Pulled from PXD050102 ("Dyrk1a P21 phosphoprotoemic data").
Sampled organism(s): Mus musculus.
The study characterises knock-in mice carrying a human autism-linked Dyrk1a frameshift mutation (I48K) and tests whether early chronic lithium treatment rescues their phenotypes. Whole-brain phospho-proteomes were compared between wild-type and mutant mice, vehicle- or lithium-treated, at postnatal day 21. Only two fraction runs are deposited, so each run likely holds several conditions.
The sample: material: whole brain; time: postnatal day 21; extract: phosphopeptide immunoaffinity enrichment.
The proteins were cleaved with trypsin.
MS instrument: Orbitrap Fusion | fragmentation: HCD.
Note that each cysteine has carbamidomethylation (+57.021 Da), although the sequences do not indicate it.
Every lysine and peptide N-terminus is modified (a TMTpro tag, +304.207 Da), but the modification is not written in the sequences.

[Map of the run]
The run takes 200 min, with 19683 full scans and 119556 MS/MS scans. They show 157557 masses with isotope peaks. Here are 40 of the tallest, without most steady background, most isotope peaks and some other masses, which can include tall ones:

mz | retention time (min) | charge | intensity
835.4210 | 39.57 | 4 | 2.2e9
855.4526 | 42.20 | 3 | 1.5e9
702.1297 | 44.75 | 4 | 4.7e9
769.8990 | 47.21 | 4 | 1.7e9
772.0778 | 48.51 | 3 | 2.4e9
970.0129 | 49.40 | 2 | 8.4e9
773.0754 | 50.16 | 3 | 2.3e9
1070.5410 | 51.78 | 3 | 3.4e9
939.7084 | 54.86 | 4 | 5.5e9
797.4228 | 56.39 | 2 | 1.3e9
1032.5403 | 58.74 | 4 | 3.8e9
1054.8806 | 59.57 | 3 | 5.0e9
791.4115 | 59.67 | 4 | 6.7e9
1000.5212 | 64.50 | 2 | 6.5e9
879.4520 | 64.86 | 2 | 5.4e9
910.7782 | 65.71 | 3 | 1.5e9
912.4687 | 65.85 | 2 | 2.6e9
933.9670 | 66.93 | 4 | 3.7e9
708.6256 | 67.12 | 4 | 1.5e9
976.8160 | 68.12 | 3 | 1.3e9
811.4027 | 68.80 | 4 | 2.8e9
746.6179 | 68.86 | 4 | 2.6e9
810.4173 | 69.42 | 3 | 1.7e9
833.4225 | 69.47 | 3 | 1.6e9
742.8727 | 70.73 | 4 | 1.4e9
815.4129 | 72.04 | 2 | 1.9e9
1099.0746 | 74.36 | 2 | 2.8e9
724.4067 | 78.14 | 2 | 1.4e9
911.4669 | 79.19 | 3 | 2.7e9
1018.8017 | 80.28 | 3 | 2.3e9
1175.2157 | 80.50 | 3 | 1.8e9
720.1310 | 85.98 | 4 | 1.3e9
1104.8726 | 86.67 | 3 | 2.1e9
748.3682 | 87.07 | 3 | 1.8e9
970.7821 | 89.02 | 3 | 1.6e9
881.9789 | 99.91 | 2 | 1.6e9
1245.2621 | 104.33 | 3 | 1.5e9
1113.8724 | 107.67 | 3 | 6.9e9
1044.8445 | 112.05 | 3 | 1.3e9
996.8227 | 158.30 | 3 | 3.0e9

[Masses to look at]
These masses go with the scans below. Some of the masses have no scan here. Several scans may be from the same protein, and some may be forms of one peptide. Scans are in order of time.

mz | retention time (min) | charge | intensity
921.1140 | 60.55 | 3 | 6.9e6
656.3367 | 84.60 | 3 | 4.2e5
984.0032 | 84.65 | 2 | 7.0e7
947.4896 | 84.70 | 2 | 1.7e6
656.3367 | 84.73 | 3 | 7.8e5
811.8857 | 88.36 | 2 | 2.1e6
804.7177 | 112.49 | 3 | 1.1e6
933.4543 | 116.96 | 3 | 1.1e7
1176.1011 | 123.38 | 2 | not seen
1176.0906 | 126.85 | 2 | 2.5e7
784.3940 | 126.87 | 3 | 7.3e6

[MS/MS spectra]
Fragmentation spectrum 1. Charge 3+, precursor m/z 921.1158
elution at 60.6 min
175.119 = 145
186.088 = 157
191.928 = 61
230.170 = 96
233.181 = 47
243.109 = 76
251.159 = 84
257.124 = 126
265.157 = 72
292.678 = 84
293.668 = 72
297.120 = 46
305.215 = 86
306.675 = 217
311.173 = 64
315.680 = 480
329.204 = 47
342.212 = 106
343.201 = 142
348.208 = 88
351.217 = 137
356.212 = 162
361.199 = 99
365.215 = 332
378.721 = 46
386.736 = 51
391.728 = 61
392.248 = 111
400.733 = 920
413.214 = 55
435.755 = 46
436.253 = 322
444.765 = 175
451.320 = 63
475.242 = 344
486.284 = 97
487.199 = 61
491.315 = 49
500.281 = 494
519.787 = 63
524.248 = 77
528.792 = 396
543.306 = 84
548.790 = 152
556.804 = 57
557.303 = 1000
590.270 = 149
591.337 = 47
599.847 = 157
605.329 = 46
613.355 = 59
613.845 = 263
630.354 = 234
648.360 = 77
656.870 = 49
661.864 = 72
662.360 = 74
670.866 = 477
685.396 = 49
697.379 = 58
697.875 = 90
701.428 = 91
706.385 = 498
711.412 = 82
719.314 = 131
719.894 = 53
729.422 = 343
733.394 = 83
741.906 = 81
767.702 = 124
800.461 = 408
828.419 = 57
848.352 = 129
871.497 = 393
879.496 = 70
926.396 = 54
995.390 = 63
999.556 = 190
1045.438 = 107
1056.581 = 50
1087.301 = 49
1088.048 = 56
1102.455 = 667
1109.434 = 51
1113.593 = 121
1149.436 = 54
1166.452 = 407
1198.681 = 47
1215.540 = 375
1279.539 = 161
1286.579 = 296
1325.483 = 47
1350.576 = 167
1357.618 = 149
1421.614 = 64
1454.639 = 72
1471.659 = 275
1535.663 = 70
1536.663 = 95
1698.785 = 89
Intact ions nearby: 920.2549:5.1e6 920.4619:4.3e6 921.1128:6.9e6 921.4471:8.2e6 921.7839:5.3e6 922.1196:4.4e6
Likeliest peptide: SHTVAAQGGINAALGNM[+15.9949]EEDNWR (confident, 99%)
Interpreted peaks:
- 557.303: b9 2+
- 400.733: b5 2+
- 1102.455: y9-CH4SO
- 706.385: b12 2+
- 500.281: b7 2+
- 315.680: b3 2+
- 670.866: b11 2+
- 800.461: b5
- 1166.452: y9
- 528.792: b8 2+
- 871.497: b6
- 1215.540: y10-CH4SO
- 475.242: y3
- 729.422: b4
- 365.215: b4 2+
- 436.253: b6 2+
- 1286.579: y11-CH4SO
- 1471.659: y13-CH4SO
- 613.845: b10 2+
- 630.354: b3
- 306.675: b3-H2O 2+
- 999.556: b7
- 1350.576: y11
- 356.212: b4-H2O 2+
- 1279.539: y10
- 186.088: internal QG
- 548.790: b9-NH3 2+
- 1357.618: y12-CH4SO
- 590.270: y4
- 175.119: y1
- 719.314: y5
- 848.352: y6
- 257.124: internal AQG
- 1113.593: b9
- 392.248: b1
- 1045.438: y8-CH4SO
- 361.199: y2
- 1536.663: y13 iso1
- 701.428: a4
- 697.875: b12-NH3 2+
- 1698.785: y16-CH4SO
- 305.215: whole tag
- 733.394: b13-NH3 2+
- 711.412: b4-H2O
- 741.906: b13 2+
- 243.109: internal QGG
- 662.360: b11-NH3 2+
- 661.864: b11-H2O 2+
- 265.157: b2 2+
- 1535.663: y13
- 1421.614: y12
- 995.390: y7
- 519.787: b8-H2O 2+
- 391.728: b5-H2O 2+
- 697.379: b12-H2O 2+
- 1149.436: y9-NH3
- 1109.434: y8
- 1056.581: b8
- 605.329: b10-NH3 2+

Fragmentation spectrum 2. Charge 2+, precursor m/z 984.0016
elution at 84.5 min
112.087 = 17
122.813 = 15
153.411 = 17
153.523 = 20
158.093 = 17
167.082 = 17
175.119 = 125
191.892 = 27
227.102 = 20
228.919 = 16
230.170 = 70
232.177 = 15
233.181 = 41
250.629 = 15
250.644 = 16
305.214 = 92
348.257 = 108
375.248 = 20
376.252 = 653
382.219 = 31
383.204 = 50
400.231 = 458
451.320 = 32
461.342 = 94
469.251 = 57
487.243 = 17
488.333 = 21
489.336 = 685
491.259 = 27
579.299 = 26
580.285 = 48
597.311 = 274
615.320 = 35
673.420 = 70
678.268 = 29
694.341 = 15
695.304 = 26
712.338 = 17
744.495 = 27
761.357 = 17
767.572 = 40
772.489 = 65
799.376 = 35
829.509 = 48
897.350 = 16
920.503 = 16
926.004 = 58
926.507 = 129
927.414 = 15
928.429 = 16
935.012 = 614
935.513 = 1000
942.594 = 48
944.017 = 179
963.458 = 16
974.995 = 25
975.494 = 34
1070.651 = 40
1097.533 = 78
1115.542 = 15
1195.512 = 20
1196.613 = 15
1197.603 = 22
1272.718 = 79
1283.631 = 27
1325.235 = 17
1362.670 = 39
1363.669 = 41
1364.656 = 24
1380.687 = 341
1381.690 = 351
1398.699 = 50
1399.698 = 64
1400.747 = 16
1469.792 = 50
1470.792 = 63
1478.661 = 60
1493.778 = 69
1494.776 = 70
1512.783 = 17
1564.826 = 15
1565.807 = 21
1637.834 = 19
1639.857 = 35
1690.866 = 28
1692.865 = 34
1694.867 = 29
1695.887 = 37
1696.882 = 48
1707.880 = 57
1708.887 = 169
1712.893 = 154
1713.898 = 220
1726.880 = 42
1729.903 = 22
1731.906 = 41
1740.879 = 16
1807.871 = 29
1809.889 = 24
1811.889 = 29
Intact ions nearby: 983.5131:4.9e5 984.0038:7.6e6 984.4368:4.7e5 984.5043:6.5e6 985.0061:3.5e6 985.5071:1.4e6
Likeliest peptide: ALPSVGLQSDQS[+79.9663]PQR (confident, 99%)
Interpreted peaks:
- 935.513: precursor-H3PO4 2+ iso1
- 489.336: b2
- 376.252: b1
- 935.012: precursor-H3PO4 2+
- 400.231: y3
- 1381.690: y13-H3PO4 iso1
- 1380.687: y13-H3PO4
- 597.311: y5-H3PO4
- 175.119: y1
- 348.257: a1
- 461.342: a2
- 305.214: whole tag
- 1272.718: b10
- 1097.533: y10-H3PO4
- 673.420: b4
- 1494.776: y14-H3PO4 iso1
- 1493.778: y14-H3PO4
- 772.489: b5
- 1470.792: b12-H3PO4 iso1
- 1478.661: y13
- 469.251: y4-H3PO4
- 383.204: y3-NH3
- 1469.792: b12-H3PO4
- 942.594: b7
- 829.509: b6
- 1070.651: b8
- 799.376: y7-H3PO4
- 975.494: precursor-NH3 2+
- 382.219: y3-H2O
- 678.268: y5-NH3
- 744.495: a5
- 1283.631: y12-H3PO4
- 974.995: precursor-H2O 2+
- 1195.512: y10
- 712.338: y6-H3PO4
- 158.093: y1-NH3
- 112.087: immonium R-NH3
- 897.350: y7
- 1196.613: y11-H3PO4

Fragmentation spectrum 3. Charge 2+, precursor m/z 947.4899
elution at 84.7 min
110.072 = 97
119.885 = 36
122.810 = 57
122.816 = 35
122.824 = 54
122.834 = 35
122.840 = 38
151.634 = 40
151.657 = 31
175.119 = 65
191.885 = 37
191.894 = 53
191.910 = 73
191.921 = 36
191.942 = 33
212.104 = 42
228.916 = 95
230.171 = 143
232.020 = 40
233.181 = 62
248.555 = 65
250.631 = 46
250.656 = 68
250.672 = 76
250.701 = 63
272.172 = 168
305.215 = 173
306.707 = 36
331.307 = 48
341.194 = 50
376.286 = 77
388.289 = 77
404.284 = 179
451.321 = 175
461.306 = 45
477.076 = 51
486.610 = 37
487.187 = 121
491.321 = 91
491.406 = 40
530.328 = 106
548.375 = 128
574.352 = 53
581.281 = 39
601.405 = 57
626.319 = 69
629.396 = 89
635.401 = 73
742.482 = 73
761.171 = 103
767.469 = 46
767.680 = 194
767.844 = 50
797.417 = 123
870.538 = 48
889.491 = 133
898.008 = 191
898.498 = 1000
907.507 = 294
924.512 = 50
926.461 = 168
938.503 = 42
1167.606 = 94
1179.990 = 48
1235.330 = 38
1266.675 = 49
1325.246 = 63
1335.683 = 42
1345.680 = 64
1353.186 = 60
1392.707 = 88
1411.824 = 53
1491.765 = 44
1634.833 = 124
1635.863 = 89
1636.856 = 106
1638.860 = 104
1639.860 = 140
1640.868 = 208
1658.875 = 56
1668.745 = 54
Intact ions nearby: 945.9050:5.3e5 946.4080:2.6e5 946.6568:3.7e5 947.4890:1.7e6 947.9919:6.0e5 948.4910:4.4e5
Likeliest peptide: VGS[+79.9663]VLQEGCEK (confident, 99%)
Interpreted peaks:
- 898.498: precursor-H3PO4 2+
- 404.284: b1
- 451.321: y1
- 305.215: whole tag
- 926.461: y5
- 797.417: y4
- 530.328: b3-H3PO4
- 1167.606: y7
- 629.396: b4-H3PO4
- 1392.707: y10-H3PO4
- 376.286: a1
- 742.482: b5-H3PO4
- 1345.680: b10-H3PO4
- 1266.675: y8
- 870.538: b6-H3PO4
- 461.306: b2
- 1335.683: y9-H3PO4

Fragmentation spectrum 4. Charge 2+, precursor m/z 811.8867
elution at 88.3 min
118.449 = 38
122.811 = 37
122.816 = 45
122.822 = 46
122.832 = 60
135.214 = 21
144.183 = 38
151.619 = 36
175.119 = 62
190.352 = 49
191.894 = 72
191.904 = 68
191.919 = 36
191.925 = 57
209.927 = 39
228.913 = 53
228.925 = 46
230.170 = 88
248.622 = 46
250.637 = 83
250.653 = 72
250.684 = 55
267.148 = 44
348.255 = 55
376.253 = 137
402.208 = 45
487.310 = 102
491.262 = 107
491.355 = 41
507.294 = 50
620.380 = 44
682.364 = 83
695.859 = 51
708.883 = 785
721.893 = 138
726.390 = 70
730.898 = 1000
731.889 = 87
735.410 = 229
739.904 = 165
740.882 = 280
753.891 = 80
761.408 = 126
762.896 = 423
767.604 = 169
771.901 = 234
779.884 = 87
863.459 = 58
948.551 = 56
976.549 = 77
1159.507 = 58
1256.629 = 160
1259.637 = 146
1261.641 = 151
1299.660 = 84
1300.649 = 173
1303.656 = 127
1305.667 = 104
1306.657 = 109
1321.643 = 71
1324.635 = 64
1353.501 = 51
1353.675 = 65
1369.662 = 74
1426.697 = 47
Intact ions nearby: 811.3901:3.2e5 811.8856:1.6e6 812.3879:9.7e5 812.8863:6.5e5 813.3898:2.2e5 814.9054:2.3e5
Likeliest peptide: AMLDQLM[+15.9949]GTS[+79.9663]R (likely, 65%); or AMLDQLM[+15.9949]GT[+79.9663]SR (unlikely, 35%)
Localization is not certain.
Interpreted peaks, taking the likeliest candidate:
- 762.896: precursor-H3PO4 2+
- 735.410: b4
- 376.253: b1
- 779.884: precursor-CH4SO 2+
- 976.549: b6
- 175.119: y1
- 863.459: b5
- 948.551: a6
- 348.255: a1
- 507.294: b2
- 402.208: y4-H3PO4
- 620.380: b3

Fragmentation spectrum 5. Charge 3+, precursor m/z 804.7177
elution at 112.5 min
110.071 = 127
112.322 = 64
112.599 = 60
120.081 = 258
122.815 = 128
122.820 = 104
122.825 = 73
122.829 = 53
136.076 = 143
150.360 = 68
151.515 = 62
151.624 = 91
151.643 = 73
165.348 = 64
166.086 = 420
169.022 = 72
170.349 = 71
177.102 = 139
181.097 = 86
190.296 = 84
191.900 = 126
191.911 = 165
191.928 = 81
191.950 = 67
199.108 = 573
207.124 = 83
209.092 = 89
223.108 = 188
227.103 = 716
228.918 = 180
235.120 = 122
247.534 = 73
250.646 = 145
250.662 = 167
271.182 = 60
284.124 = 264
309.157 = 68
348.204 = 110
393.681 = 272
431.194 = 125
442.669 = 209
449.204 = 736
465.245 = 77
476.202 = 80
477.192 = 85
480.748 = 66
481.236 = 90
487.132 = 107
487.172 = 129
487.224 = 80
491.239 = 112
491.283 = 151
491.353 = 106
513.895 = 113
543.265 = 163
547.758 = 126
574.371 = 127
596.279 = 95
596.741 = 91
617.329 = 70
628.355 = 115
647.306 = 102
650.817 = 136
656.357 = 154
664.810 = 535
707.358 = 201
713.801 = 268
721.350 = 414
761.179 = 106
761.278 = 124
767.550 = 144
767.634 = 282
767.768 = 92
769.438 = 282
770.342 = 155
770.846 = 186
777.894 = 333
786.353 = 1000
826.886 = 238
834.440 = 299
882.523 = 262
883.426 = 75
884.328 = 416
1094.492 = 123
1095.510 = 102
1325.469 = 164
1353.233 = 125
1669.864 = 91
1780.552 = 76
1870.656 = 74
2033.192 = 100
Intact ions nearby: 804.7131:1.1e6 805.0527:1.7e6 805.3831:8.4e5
Likeliest peptide: CHS[+79.9663]DPPNPHLIIPTPEGF (confident, 99%)
Interpreted peaks:
- 786.353: b4-H3PO4
- 449.204: y4
- 227.103: internal PE
- 199.108: internal PT
- 664.810: b9-H3PO4 2+
- 166.086: y1
- 884.328: b4
- 721.350: b10-H3PO4 2+
- 777.894: b11-H3PO4 2+
- 834.440: b12-H3PO4 2+
- 393.681: b4-H3PO4 2+
- 713.801: b9 2+
- 284.124: internal PEG
- 120.081: immonium F
- 826.886: b11 2+
- 442.669: b4 2+
- 223.108: y2
- 770.846: b10 2+ iso1
- 543.265: internal PPNPH
- 770.342: b10 2+
- 656.357: internal PPNPHL
- 110.071: immonium H
- 574.371: internal PHLII
- 547.758: b7-H3PO4 2+
- 431.194: y4-H2O
- 1094.492: b7-H3PO4
- 235.120: internal PH
- 348.204: internal PHL
- 647.306: y6
- 596.279: b8-H3PO4 2+
- 596.741: b7 2+
- 209.092: internal PE-H2O
- 181.097: internal PT-H2O
- 207.124: internal PH-CO
- 465.245: b1
- 883.426: b12 2+
- 309.157: internal PPN

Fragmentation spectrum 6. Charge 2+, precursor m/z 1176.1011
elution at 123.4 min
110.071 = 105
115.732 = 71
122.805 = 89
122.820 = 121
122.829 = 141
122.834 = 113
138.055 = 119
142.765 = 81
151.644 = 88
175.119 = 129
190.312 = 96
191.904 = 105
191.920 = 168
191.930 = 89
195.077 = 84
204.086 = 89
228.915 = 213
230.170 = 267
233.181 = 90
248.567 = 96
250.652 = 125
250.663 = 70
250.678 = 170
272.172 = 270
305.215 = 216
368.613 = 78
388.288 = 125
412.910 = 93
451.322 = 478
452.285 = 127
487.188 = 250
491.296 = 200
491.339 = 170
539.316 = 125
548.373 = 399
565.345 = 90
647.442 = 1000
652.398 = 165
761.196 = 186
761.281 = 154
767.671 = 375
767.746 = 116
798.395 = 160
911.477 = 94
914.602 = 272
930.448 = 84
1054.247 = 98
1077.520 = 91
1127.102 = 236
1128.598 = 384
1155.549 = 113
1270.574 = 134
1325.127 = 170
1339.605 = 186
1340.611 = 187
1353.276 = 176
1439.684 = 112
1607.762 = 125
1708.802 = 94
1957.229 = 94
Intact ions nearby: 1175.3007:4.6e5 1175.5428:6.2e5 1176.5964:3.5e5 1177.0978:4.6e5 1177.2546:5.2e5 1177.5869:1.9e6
Likeliest peptide: FSIGSDEDDS[+79.9663]PGLPVK (probable, 90%)
Interpreted peaks:
- 647.442: y3
- 451.322: y1
- 914.602: y6
- 1127.102: precursor-H3PO4 2+
- 305.215: whole tag
- 1340.611: b10-H3PO4 iso1
- 1339.605: b10-H3PO4
- 652.398: b3
- 1270.574: b9
- 452.285: b1
- 539.316: b2
- 1155.549: b8
- 911.477: b6

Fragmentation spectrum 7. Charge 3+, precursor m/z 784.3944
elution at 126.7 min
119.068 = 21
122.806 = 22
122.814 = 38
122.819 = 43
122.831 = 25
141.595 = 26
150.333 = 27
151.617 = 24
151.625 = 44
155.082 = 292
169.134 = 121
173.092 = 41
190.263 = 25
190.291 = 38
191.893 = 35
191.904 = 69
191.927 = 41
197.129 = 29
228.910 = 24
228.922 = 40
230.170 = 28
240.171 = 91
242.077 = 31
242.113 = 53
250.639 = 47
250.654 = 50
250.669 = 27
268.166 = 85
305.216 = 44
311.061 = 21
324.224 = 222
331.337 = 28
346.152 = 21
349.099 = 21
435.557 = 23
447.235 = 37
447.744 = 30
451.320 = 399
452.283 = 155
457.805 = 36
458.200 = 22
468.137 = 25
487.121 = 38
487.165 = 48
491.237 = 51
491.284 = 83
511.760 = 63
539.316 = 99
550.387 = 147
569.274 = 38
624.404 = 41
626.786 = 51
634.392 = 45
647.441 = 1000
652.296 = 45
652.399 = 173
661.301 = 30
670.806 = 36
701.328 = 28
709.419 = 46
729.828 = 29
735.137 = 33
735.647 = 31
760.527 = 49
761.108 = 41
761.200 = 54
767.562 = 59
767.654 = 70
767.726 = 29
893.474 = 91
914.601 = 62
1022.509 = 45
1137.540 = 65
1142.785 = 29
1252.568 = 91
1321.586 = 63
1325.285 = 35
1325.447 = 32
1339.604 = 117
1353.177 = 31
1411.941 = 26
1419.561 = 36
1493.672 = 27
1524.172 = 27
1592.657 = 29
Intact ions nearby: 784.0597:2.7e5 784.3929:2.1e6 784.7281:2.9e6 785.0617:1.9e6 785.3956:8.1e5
Same neutral mass as scan 6, at another charge, but 3 min later. A modification may sit on another residue here, which would move the fragments between the two sites. Recurring here: that scan's b1, b2, b3, y1, y3 and y6.
Likeliest peptide: FSIGS[+79.9663]DEDDSPGLPVK (confident, 99%)
Interpreted peaks:
- 647.441: y3
- 451.320: y1
- 155.082: internal PG
- 324.224: y3 2+
- 652.399: b3
- 452.283: b1
- 550.387: y2
- 169.134: internal PV-CO
- 1339.604: b10-H3PO4
- 539.316: b2
- 1252.568: b9-H3PO4
- 893.474: b6-H3PO4
- 268.166: internal PGL
- 1137.540: b8-H3PO4
- 914.601: y6
- 242.113: internal SPG
- 760.527: y4
- 709.419: b4
- 1022.509: b7-H3PO4
- 634.392: b3-H2O
- 305.216: whole tag
- 624.404: a3
- 457.805: y6 2+
- 1419.561: b10-H2O
- 197.129: internal PV
- 1493.672: b12-H3PO4

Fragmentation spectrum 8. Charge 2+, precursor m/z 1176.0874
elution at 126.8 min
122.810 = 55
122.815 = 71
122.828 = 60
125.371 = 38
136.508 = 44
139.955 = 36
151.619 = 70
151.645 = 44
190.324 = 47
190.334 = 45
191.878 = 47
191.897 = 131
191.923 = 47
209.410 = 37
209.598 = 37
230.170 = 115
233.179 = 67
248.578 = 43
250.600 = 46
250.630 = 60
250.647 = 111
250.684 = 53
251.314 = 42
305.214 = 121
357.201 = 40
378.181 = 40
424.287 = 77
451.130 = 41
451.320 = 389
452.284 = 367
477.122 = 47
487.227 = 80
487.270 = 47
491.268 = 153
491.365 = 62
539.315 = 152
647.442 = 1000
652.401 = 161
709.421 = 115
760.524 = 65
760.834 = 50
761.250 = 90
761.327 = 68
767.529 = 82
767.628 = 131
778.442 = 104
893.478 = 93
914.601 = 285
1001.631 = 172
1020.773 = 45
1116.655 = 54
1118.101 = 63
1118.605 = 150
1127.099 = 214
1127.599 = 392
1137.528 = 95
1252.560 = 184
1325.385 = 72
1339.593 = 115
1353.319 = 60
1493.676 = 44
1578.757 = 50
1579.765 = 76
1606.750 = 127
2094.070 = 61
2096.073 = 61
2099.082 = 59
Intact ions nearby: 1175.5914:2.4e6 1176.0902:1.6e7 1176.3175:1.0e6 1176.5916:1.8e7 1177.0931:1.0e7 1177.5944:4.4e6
Same neutral mass as scan 7, at another charge and at about the same time. The peaks in common include that scan's b1, b2, b3, b4, y1, y3, y4 and y6.
Likeliest peptide: FSIGS[+79.9663]DEDDSPGLPVK (confident, 99%)
Interpreted peaks:
- 647.442: y3
- 1127.599: precursor-H3PO4 2+ iso1
- 451.320: y1
- 452.284: b1
- 914.601: y6
- 1127.099: precursor-H3PO4 2+
- 1252.560: b9-H3PO4
- 1001.631: y7
- 652.401: b3
- 539.315: b2
- 1606.750: b13-H3PO4
- 305.214: whole tag
- 1339.593: b10-H3PO4
- 709.421: b4
- 778.442: b5-H3PO4
- 893.478: b6-H3PO4
- 424.287: a1
- 760.524: y4
- 1116.655: y8
- 1493.676: b12-H3PO4

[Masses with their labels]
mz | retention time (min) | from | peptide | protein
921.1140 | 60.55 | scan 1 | SHTVAAQGGINAALGNM[+15.9949]EEDNWR | Sdha
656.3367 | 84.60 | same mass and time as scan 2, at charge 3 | ALPSVGLQSDQS[+79.9663]PQR | Slc4a3
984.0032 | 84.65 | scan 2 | ALPSVGLQSDQS[+79.9663]PQR | Slc4a3
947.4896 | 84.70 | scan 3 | VGS[+79.9663]VLQEGCEK | Sdha
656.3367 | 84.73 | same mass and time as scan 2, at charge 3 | ALPSVGLQSDQS[+79.9663]PQR | Slc4a3
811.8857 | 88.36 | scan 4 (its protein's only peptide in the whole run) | AMLDQLM[+15.9949]GTS[+79.9663]R (site uncertain) | Luc7l2 (rests on one peptide)
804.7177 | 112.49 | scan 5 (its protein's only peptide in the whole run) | CHS[+79.9663]DPPNPHLIIPTPEGF | Map3k4 (rests on one peptide)
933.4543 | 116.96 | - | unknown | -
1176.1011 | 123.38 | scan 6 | FSIGSDEDDS[+79.9663]PGLPVK | Slc4a3
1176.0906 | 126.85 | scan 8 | FSIGS[+79.9663]DEDDSPGLPVK | Slc4a3
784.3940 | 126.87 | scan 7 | FSIGS[+79.9663]DEDDSPGLPVK | Slc4a3

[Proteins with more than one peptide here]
- Scans 1 and 3: 2 peptides of Succinate dehydrogenase [ubiquinone] flavoprotein subunit, mitochondrial (Sdha, Q8K2B3). These scans cover residues 98-120 and 528-538 of its 664 residues.
- Scans 2, 6, 7 and 8: 2 peptides of Anion exchange protein 3 (Slc4a3, P16283). These scans cover residues 166-181 and 187-201 of its 1227 residues.